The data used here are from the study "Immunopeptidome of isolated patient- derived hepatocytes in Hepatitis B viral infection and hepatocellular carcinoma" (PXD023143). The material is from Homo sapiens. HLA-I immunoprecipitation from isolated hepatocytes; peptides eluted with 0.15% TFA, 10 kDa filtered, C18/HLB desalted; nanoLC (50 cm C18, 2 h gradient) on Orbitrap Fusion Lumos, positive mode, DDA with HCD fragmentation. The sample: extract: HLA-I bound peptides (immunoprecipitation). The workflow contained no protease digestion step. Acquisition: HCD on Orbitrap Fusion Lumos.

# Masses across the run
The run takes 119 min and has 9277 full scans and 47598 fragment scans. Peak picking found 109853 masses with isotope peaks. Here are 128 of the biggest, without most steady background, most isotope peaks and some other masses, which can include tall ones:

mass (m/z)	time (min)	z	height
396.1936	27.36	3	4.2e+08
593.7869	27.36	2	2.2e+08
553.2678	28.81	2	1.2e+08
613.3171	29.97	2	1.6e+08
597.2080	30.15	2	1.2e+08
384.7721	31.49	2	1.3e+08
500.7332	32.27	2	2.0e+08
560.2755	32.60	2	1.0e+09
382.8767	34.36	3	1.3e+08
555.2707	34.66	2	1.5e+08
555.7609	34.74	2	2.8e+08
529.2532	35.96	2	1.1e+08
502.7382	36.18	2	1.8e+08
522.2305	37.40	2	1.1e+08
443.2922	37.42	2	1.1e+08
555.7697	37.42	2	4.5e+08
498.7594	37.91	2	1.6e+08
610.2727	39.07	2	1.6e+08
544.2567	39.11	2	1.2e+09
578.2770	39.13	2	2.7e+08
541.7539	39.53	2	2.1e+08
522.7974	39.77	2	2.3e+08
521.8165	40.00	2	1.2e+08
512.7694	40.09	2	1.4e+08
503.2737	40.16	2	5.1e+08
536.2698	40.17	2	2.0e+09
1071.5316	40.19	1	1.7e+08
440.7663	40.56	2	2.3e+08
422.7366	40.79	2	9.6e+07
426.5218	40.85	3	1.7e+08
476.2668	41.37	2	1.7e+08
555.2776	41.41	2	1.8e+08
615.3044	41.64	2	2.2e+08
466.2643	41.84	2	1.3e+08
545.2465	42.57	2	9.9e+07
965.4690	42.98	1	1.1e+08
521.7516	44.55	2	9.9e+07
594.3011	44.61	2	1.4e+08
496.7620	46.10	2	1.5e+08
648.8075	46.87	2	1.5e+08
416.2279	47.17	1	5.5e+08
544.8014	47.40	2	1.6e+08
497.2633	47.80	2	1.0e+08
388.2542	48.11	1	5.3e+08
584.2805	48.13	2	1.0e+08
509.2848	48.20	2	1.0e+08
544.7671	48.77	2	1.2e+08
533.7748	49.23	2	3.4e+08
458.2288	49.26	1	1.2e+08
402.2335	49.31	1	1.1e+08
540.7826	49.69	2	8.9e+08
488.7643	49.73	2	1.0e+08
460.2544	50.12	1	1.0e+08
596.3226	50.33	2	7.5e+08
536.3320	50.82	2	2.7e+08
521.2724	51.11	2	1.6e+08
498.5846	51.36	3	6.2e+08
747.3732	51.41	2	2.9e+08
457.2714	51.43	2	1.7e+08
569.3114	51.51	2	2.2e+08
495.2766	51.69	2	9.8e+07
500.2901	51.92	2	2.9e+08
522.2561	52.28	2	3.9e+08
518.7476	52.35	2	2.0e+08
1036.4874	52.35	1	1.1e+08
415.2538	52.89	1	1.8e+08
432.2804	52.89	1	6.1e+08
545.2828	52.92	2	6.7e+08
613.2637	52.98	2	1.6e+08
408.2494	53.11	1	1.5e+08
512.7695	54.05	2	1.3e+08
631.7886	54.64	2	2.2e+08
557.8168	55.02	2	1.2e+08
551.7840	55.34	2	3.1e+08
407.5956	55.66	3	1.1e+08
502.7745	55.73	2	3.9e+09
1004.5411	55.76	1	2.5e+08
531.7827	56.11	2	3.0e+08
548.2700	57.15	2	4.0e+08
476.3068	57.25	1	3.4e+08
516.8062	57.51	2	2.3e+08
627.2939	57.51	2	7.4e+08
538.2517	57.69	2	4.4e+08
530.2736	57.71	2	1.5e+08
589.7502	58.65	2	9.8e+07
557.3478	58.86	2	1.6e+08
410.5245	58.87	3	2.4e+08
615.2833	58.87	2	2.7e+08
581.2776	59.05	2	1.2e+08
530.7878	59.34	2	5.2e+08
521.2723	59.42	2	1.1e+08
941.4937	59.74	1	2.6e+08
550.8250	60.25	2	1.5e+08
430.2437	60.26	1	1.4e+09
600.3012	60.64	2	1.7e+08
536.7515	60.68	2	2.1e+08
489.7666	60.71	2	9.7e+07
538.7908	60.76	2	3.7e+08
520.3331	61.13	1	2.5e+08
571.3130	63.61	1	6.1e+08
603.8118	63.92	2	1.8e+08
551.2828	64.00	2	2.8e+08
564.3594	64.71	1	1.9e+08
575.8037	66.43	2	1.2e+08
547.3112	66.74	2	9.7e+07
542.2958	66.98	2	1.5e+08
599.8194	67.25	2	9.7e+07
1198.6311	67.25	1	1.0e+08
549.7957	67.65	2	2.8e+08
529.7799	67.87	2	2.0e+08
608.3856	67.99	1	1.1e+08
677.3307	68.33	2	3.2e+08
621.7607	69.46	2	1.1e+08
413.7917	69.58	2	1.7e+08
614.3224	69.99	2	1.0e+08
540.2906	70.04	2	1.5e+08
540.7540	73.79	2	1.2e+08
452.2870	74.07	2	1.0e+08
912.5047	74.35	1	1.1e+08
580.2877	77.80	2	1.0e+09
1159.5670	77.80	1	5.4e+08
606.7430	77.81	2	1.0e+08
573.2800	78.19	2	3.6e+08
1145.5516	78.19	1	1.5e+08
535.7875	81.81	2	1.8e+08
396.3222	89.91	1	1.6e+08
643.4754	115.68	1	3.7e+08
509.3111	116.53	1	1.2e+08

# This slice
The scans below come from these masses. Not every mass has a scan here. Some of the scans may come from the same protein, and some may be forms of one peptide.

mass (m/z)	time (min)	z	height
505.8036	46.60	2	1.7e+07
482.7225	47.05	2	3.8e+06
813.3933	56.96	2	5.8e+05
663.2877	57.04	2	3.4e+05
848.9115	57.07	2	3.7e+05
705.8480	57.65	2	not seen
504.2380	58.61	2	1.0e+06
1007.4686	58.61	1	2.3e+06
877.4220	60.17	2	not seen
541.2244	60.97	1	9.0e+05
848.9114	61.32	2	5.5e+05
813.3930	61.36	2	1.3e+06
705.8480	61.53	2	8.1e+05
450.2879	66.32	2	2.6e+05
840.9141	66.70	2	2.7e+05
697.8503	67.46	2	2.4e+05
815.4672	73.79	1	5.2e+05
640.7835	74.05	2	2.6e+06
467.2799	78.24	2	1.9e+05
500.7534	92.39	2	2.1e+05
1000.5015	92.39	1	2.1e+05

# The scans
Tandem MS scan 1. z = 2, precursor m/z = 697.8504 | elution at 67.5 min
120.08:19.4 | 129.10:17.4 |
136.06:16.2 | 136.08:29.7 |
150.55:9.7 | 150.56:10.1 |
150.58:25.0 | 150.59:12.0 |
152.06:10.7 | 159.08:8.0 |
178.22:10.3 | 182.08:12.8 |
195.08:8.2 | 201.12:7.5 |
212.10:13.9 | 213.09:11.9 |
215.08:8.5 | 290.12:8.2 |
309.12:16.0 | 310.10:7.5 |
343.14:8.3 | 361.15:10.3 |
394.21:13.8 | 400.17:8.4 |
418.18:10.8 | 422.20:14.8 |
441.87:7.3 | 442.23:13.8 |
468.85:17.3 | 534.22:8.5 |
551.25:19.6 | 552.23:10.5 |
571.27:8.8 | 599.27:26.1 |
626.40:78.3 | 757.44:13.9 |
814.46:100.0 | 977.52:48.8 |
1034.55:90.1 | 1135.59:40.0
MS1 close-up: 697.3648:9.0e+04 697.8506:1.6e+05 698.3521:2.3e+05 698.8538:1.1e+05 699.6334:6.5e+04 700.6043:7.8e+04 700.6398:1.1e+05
First choice: AGMTGYGMPRQIL, 0.99
Labelled peaks: 136.08 immonium Y, 159.08 internal TG, 290.12 internal GMT, 343.14 b_4-H2O, 361.15 b_4, 400.17 b_5-H2O, 418.18 b_5, 626.40 y_5, 757.44 y_6, 814.46 y_7, 977.52 y_8, 1034.55 y_9, 1135.59 y_10

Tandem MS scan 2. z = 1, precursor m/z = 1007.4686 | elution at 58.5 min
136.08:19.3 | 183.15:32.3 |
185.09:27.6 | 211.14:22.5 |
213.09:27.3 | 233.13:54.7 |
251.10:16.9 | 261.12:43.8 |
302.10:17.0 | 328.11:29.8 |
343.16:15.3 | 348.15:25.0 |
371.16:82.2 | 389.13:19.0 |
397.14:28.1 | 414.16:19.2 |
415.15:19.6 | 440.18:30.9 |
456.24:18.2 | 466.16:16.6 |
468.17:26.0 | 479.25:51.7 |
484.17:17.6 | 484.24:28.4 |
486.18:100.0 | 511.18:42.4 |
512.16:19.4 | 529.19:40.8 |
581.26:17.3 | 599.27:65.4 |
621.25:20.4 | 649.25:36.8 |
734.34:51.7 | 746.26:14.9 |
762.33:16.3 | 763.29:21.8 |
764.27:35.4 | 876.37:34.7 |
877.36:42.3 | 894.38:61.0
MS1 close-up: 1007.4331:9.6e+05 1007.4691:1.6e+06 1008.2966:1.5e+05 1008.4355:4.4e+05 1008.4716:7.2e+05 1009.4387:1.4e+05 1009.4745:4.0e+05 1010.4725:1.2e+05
First choice: LPSGEDYNL, 0.99
Labelled peaks: 136.08 immonium Y, 183.15 a_2, 211.14 b_2, 302.10 internal GED, 371.16 internal PSGE, 389.13 internal SGED, 456.24 a_5, 484.24 b_5, 486.18 internal PSGED, 581.26 b_6-H2O, 599.27 b_6, 649.25 internal PSGEDY, 734.34 a_7, 762.33 b_7, 876.37 b_8, 877.36 y_8-NH3, 894.38 y_8
Probable second peptide in the scan: DPDSNPYSL/1 at m/z 1007.43, with 213.09 b_2, 328.11 b_3, 415.15 b_4, 479.25 y_4, 529.19 b_5

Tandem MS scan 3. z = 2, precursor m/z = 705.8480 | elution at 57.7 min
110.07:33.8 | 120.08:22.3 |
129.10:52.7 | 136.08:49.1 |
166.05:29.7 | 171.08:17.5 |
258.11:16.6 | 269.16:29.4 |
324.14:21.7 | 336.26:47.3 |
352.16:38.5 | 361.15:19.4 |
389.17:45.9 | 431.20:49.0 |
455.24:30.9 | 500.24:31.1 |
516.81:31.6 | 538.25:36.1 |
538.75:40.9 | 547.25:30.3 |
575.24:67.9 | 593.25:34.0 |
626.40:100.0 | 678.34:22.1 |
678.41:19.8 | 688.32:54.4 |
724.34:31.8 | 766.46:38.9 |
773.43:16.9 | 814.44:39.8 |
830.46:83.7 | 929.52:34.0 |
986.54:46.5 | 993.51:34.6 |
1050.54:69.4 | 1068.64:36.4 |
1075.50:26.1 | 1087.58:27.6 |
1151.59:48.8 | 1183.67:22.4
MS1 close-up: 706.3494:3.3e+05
Compared with scan 1, this peptide measures about 16.00 Da heavier. Shared peaks include that scan's b_4 and y_5. Moved by the same mass: that scan's y_6 to 773.43, y_7 to 830.46, y_8 to 993.51, y_9 to 1050.54, y_10 to 1151.59.
First choice: AGMTGYGM[Oxidation]PRQIL, 0.99
Labelled peaks: 136.08 immonium Y, 361.15 b_4, 575.24 b_11-NH3++, 626.40 y_5, 766.46 y_7-CH4SO, 773.43 y_6, 830.46 y_7, 929.52 y_8-CH4SO, 986.54 y_9-CH4SO, 993.51 y_8, 1050.54 y_9, 1087.58 y_10-CH4SO, 1151.59 y_10

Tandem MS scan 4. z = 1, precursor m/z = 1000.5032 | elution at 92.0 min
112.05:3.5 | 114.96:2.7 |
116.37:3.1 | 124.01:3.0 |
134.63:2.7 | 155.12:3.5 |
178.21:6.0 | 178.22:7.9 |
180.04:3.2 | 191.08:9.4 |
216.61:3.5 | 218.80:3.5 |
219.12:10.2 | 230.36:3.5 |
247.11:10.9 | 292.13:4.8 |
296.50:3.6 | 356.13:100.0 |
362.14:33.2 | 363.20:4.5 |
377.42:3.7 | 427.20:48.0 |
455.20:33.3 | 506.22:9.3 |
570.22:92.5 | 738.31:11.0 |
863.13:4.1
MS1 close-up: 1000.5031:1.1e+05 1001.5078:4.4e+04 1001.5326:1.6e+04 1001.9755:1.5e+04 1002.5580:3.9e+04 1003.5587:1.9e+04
First choice: [Gln->pyro-Glu]-QPM[Oxidation]VDVSIL, 0.90
Labelled peaks: 219.12 internal M[Oxidation]V-CO, 247.11 internal M[Oxidation]V, 292.13 b_3-CH4SO, 356.13 b_3, 362.14 internal M[Oxidation]VD, 427.20 a_4, 455.20 b_4, 506.22 b_5-CH4SO, 570.22 b_5, 738.31 b_7-H2O

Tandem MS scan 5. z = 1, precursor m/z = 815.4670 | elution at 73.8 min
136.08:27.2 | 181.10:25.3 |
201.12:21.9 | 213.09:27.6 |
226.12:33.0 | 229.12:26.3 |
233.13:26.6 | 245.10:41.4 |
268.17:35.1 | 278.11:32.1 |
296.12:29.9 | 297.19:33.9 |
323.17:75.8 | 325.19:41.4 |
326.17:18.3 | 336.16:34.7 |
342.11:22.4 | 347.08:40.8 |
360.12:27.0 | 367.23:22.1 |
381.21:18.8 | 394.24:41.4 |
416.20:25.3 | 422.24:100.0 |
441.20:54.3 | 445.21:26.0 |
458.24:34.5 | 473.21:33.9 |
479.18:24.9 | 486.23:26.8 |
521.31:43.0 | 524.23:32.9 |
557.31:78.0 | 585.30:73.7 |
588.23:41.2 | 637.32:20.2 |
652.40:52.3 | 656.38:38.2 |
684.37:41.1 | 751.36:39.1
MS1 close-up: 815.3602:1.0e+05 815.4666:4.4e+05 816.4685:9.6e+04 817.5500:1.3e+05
First choice: YPGPAVVL, 0.95
Labelled peaks: 136.08 immonium Y, 233.13 a_2, 458.24 a_5, 486.23 b_5, 557.31 a_6, 585.30 b_6, 652.40 y_7, 656.38 a_7, 684.37 b_7

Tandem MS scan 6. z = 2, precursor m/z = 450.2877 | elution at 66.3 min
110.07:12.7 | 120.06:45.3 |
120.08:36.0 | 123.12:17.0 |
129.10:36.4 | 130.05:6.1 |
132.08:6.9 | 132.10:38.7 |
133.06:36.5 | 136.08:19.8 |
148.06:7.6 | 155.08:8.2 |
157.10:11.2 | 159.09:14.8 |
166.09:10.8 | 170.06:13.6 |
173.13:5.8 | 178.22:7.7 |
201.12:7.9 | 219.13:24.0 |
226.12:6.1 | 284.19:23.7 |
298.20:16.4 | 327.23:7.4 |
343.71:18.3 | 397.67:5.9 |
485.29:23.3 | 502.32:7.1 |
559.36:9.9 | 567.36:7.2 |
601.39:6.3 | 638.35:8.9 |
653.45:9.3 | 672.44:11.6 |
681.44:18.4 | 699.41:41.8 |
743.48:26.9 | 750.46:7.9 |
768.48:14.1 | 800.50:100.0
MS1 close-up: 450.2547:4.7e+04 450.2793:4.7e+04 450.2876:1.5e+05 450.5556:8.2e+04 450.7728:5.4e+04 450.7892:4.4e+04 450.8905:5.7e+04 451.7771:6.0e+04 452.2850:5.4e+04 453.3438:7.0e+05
First choice: VGALRALSL, 0.99
Labelled peaks: 129.10 a_2, 132.10 y_1, 157.10 b_2, 201.12 y_2-H2O, 219.13 y_2, 559.36 y_5, 653.45 a_7, 672.44 y_6, 681.44 b_7, 743.48 y_7, 750.46 b_8-H2O, 768.48 b_8, 800.50 y_8

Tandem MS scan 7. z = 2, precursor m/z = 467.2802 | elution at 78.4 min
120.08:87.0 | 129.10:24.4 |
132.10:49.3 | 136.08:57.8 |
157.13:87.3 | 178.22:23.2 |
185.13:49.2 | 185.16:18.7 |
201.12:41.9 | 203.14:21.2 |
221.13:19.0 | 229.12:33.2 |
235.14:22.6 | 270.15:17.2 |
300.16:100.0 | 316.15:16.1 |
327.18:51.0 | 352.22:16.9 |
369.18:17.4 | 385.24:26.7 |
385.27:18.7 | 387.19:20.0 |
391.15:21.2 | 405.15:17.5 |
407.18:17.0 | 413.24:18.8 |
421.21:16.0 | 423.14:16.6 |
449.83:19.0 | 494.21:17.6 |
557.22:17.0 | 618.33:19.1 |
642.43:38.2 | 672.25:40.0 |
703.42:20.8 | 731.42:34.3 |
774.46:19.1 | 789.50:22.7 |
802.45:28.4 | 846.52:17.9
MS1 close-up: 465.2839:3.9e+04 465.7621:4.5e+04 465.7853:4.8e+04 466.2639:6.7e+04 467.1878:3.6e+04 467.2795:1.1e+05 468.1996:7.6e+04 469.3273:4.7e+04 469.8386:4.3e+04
First choice: SGFGRLLAL, 0.99
Labelled peaks: 120.08 immonium F, 132.10 y_1, 185.13 y_2-H2O, 203.14 y_2, 618.33 b_6, 642.43 y_6, 703.42 a_7, 731.42 b_7, 774.46 a_8, 789.50 y_7, 802.45 b_8, 846.52 y_8

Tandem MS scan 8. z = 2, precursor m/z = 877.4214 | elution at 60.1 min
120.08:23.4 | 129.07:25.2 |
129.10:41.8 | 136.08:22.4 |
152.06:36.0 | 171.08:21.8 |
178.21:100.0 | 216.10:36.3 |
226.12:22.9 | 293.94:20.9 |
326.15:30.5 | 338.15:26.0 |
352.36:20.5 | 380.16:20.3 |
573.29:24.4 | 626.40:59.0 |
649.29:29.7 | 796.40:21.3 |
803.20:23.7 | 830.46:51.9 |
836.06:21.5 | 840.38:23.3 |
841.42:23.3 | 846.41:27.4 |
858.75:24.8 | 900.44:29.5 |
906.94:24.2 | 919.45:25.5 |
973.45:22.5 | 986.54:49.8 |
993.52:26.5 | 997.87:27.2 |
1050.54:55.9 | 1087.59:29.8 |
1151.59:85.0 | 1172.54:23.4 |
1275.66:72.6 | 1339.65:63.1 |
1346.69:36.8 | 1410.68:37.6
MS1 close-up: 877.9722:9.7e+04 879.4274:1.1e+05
Against scan 3, this peptide measures about 343.15 Da heavier. Recurring here: scan 3's y_5, y_7, y_8, y_9 and y_10.
First choice: GASQAGMTGYGM[Oxidation]PRQIL, 0.99
Labelled peaks: 129.07 b_2, 136.08 immonium Y, 216.10 b_3, 326.15 b_4-H2O, 626.40 y_5, 830.46 y_7, 986.54 y_9-CH4SO, 993.52 y_8, 1050.54 y_9, 1087.59 y_10-CH4SO, 1151.59 y_10, 1275.66 y_12-CH4SO, 1339.65 y_12, 1346.69 y_13-CH4SO, 1410.68 y_13

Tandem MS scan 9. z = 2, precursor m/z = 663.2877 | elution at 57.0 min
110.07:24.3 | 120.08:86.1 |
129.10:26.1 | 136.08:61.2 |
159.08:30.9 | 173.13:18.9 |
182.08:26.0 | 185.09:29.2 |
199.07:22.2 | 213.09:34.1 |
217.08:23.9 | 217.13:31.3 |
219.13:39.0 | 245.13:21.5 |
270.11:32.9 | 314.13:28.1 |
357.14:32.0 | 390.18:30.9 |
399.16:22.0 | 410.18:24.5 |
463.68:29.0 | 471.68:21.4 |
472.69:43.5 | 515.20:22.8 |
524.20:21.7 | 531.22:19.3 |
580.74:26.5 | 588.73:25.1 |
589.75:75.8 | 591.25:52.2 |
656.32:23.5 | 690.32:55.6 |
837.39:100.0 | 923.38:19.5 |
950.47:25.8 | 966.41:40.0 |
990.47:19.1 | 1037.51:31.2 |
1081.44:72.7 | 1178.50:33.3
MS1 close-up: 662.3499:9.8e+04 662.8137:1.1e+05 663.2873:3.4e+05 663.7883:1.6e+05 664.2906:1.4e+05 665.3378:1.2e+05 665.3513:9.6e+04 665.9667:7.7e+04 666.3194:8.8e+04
First choice: FPDTGSDHSYSL, 0.90
Labelled peaks: 110.07 immonium H, 120.08 immonium F, 136.08 immonium Y, 159.08 internal TG, 185.09 internal PD-CO, 199.07 internal DT-H2O, 213.09 internal PD, 217.08 internal DT, 217.13 a_2, 219.13 y_2, 245.13 b_2, 314.13 internal PDT, 463.68 b_9-H2O++, 472.69 b_9++, 580.74 y_11-H2O++, 588.73 b_11-H2O++, 589.75 y_11++, 966.41 y_9, 1081.44 y_10, 1178.50 y_11

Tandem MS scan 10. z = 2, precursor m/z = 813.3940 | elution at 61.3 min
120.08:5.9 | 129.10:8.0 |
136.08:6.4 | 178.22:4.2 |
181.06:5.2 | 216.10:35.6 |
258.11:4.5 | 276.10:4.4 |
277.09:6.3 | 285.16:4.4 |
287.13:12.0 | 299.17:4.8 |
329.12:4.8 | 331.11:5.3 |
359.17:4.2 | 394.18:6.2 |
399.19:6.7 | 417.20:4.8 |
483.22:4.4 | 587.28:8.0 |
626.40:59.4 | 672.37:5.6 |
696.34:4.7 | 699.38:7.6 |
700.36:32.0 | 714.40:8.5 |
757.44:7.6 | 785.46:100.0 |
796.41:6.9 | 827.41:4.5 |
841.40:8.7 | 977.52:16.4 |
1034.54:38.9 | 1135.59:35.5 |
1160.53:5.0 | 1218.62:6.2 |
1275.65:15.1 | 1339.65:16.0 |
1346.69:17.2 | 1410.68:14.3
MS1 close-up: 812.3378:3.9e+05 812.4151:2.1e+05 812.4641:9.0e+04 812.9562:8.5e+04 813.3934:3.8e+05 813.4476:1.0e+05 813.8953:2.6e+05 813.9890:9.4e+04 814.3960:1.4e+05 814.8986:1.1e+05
Relative to scan 8, the neutral mass is about 128.05 Da lighter. The peaks in common include scan 8's y_5, y_12 and y_13.
First choice: SQAGM[Oxidation]TGYGMPRQIL, 0.99
Labelled peaks: 136.08 immonium Y, 216.10 b_2, 276.10 internal AGM[Oxidation], 287.13 b_3, 626.40 y_5, 757.44 y_6, 977.52 y_8, 1034.54 y_9, 1135.59 y_10, 1275.65 y_12-CH4SO, 1339.65 y_12, 1346.69 y_13-CH4SO, 1410.68 y_13

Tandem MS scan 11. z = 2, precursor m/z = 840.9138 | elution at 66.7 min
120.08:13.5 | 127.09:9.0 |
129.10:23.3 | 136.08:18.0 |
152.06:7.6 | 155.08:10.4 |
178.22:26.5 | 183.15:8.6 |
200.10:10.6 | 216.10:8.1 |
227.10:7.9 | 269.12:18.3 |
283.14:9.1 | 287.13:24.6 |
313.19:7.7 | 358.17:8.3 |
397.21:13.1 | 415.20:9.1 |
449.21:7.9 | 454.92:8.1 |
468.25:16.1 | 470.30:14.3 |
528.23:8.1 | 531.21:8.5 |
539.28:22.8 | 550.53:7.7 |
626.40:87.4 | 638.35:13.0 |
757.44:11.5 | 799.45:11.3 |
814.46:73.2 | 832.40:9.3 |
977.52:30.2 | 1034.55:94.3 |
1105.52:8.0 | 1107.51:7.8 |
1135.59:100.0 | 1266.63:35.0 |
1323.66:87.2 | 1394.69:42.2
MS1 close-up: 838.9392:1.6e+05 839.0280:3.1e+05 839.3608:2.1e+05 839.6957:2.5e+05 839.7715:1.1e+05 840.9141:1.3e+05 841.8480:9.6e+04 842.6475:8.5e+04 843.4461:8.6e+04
Against scan 1, the neutral mass is about 286.13 Da heavier. Shared peaks include that scan's y_5, y_6, y_7, y_8, y_9 and y_10.
First choice: ASQAGMTGYGMPRQIL, 0.99
Labelled peaks: 136.08 immonium Y, 200.10 internal QA, 216.10 internal SQ, 269.12 b_3-H2O, 287.13 b_3, 358.17 b_4, 415.20 b_5, 528.23 b_6-H2O, 626.40 y_5, 757.44 y_6, 814.46 y_7, 832.40 parent-NH3++, 977.52 y_8, 1034.55 y_9, 1135.59 y_10, 1266.63 y_11, 1323.66 y_12, 1394.69 y_13

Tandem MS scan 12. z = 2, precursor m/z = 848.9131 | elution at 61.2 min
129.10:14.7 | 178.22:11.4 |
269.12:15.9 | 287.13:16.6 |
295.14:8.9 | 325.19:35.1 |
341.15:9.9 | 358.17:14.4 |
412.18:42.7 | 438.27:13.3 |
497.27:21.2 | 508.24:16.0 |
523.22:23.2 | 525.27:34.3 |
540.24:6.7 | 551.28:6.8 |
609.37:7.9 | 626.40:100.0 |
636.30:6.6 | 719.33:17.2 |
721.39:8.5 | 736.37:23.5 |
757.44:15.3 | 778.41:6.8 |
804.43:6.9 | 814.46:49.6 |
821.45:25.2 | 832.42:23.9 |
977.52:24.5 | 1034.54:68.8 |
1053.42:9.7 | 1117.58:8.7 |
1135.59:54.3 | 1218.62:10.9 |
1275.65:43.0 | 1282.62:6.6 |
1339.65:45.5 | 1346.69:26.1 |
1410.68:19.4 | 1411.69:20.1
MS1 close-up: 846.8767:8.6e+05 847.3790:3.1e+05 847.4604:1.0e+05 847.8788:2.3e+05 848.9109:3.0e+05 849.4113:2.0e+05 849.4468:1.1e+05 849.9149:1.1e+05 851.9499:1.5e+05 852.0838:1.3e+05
Compared with scan 11, this peptide measures about 16.00 Da heavier. Recurring here: that scan's b_3, b_4, y_5, y_6, y_7, y_8, y_9 and y_10. Shifted by that mass: that scan's y_11 to 1282.62, y_12 to 1339.65, y_13 to 1410.68.
First choice: ASQAGM[Oxidation]TGYGMPRQIL, 0.99
Labelled peaks: 269.12 b_3-H2O, 287.13 b_3, 341.15 b_4-NH3, 358.17 b_4, 609.37 y_5-NH3, 626.40 y_5, 757.44 y_6, 814.46 y_7, 977.52 y_8, 1034.54 y_9, 1053.42 b_11-H2O, 1117.58 y_10-H2O, 1135.59 y_10, 1218.62 y_11-CH4SO, 1275.65 y_12-CH4SO, 1282.62 y_11, 1339.65 y_12, 1346.69 y_13-CH4SO, 1410.68 y_13, 1411.69 y_13 isotope

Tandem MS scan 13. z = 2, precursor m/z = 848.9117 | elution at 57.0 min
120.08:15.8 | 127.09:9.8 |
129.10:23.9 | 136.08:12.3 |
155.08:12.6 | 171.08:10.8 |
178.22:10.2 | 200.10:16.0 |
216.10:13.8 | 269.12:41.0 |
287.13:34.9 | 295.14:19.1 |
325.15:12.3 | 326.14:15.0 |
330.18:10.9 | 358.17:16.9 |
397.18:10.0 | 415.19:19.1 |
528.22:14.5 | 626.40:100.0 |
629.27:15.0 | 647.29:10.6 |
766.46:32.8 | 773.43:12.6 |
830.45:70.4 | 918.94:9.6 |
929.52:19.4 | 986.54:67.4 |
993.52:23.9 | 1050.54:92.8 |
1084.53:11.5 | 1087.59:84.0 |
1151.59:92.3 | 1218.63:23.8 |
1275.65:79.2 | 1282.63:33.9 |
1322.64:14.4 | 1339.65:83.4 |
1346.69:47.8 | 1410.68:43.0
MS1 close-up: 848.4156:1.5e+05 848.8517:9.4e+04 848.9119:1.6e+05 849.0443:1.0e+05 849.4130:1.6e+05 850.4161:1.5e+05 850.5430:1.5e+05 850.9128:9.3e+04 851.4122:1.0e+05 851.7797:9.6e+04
The same precursor as scan 12, but 4 min earlier. A modification may sit on another residue here, which would move the fragments between the two sites. Shared peaks include that scan's b_3, b_4, y_5, y_11, y_12 and y_13.
First choice: ASQAGMTGYGM[Oxidation]PRQIL, 0.99
Labelled peaks: 136.08 immonium Y, 200.10 internal QA, 216.10 internal SQ, 269.12 b_3-H2O, 287.13 b_3, 330.18 a_4, 358.17 b_4, 397.18 b_5-H2O, 415.19 b_5, 528.22 b_6-H2O, 626.40 y_5, 629.27 b_7-H2O, 647.29 b_7, 766.46 y_7-CH4SO, 773.43 y_6, 830.45 y_7, 929.52 y_8-CH4SO, 986.54 y_9-CH4SO, 993.52 y_8, 1050.54 y_9, 1087.59 y_10-CH4SO, 1151.59 y_10, 1218.63 y_11-CH4SO, 1275.65 y_12-CH4SO, 1282.63 y_11, 1339.65 y_12, 1346.69 y_13-CH4SO, 1410.68 y_13

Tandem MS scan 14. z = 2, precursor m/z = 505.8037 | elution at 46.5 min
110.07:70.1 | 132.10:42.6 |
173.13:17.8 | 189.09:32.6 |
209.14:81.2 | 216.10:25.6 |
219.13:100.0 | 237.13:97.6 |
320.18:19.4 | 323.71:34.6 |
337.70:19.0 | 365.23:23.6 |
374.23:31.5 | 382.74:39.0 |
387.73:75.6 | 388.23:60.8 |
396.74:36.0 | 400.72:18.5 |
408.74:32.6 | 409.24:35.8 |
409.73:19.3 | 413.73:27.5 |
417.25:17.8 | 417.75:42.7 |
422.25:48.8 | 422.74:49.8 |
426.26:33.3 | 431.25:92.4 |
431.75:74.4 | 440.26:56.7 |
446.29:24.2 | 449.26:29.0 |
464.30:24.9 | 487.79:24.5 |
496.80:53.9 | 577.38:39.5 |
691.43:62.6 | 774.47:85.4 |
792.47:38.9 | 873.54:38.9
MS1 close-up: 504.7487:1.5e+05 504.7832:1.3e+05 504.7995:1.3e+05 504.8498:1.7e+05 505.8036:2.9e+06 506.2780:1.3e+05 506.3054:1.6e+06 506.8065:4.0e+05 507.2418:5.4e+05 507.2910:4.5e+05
First choice: HVKVLNTSL, 0.99
Labelled peaks: 110.07 immonium H, 132.10 y_1, 189.09 internal TS, 209.14 a_2, 216.10 internal NT, 219.13 y_2, 237.13 b_2, 320.18 y_3, 337.70 b_6-NH3++, 365.23 b_3, 388.23 b_7-NH3++, 396.74 b_7++, 431.25 b_8-H2O++, 431.75 b_8-NH3++, 440.26 b_8++, 446.29 b_4-H2O, 464.30 b_4, 496.80 parent-H2O++, 577.38 b_5, 691.43 b_6, 774.47 y_7, 792.47 b_7, 873.54 y_8

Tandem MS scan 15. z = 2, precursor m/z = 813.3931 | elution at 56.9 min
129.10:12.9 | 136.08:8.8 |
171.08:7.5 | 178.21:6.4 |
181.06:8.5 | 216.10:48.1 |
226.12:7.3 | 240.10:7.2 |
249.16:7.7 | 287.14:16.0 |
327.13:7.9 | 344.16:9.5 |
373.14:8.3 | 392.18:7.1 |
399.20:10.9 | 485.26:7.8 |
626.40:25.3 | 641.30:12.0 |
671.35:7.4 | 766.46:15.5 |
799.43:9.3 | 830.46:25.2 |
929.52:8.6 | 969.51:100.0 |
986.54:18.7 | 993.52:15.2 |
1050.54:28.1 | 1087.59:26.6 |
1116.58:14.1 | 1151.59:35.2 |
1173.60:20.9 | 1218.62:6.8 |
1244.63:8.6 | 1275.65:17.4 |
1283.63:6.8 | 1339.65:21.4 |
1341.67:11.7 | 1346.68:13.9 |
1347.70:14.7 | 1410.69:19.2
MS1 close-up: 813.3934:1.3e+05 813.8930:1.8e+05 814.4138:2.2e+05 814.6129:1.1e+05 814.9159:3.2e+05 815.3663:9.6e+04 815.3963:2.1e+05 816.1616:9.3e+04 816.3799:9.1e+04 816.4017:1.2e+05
The same precursor as scan 10, but 4 min earlier. A modification may sit on another residue here, which would move the fragments between the two sites. The peaks in common include scan 10's b_2, b_3, y_5, y_12 and y_13.
First choice: SQAGMTGYGM[Oxidation]PRQIL, 0.99
Labelled peaks: 136.08 immonium Y, 216.10 b_2, 287.14 b_3, 327.13 b_4-NH3, 344.16 b_4, 626.40 y_5, 766.46 y_7-CH4SO, 830.46 y_7, 929.52 y_8-CH4SO, 986.54 y_9-CH4SO, 993.52 y_8, 1050.54 y_9, 1087.59 y_10-CH4SO, 1151.59 y_10, 1218.62 y_11-CH4SO, 1275.65 y_12-CH4SO, 1339.65 y_12, 1346.68 y_13-CH4SO, 1347.70 y_13-CH4SO isotope, 1410.69 y_13

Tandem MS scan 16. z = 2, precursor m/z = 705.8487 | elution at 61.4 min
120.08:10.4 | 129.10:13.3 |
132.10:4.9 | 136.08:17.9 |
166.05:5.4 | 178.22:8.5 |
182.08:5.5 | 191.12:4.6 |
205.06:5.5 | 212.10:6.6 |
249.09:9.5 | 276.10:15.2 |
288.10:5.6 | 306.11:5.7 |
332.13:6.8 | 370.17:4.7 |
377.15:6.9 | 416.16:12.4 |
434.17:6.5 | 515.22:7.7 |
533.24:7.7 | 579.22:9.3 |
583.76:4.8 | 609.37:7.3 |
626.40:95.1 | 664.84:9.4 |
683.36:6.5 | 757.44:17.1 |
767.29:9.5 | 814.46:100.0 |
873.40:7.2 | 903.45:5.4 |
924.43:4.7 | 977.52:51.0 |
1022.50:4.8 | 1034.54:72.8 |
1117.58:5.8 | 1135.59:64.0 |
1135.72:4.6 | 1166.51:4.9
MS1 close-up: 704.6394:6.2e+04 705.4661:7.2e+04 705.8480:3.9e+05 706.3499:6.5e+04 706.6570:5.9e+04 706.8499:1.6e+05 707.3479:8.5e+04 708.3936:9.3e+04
Compared with scan 1, the neutral mass is about 16.00 Da heavier. Recurring here: that scan's y_5, y_6, y_7, y_8, y_9 and y_10. Shifted by that mass: that scan's b_4 to 377.15, b_5 to 434.17.
First choice: AGM[Oxidation]TGYGMPRQIL, 0.99
Labelled peaks: 132.10 y_1, 136.08 immonium Y, 205.06 internal GM[Oxidation], 212.10 b_3-CH4SO, 249.09 internal M[Oxidation]T, 276.10 b_3, 288.10 internal GM[Oxidation]T-H2O, 306.11 internal GM[Oxidation]T, 370.17 b_5-CH4SO, 377.15 b_4, 416.16 b_5-H2O, 434.17 b_5, 533.24 b_6-CH4SO, 579.22 b_6-H2O, 583.76 b_11++, 609.37 y_5-NH3, 626.40 y_5, 757.44 y_6, 767.29 b_8-H2O, 814.46 y_7, 977.52 y_8, 1034.54 y_9, 1117.58 y_10-H2O, 1135.59 y_10, 1166.51 b_11

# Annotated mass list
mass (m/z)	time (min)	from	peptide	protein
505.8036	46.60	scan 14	HVKVLNTSL	IFI16
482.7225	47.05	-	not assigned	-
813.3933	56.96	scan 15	SQAGMTGYGM[Oxidation]PRQIL	TAGLN2
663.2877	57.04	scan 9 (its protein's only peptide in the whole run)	FPDTGSDHSYSL	THAP11 (rests on one peptide)
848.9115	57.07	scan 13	ASQAGMTGYGM[Oxidation]PRQIL	TAGLN2
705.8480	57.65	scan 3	AGMTGYGM[Oxidation]PRQIL	TAGLN2
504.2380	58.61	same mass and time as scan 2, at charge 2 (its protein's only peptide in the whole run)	LPSGEDYNL	SUGT1 (rests on one peptide)
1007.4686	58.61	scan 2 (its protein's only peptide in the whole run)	LPSGEDYNL	SUGT1 (rests on one peptide)
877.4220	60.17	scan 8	GASQAGMTGYGM[Oxidation]PRQIL	TAGLN2
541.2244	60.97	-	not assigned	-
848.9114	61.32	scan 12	ASQAGM[Oxidation]TGYGMPRQIL	TAGLN2
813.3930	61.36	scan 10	SQAGM[Oxidation]TGYGMPRQIL	TAGLN2
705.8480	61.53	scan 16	AGM[Oxidation]TGYGMPRQIL	TAGLN2
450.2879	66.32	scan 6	VGALRALSL	RPAP1
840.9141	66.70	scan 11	ASQAGMTGYGMPRQIL	TAGLN2
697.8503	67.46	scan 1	AGMTGYGMPRQIL	TAGLN2
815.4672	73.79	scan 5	YPGPAVVL	RPAP1
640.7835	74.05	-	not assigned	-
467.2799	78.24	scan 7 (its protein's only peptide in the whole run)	SGFGRLLAL	RDH5 (rests on one peptide)
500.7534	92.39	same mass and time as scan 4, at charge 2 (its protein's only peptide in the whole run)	[Gln->pyro-Glu]-QPM[Oxidation]VDVSIL	ELMO2 (rests on one peptide)
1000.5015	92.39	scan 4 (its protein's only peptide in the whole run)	[Gln->pyro-Glu]-QPM[Oxidation]VDVSIL	ELMO2 (rests on one peptide)

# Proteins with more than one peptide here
- Scans 1, 3, 8, 10, 11, 12, 13, 15 and 16: 4 peptides of Transgelin-2 (TAGLN2, P37802). These scans cover residues 183-199 of its 199 residues.
- Scans 5 and 6: 2 peptides of RNA polymerase II-associated protein 1 (RPAP1, Q9BWH6). These scans cover residues 556-563 and 1253-1261 of its 1393 residues.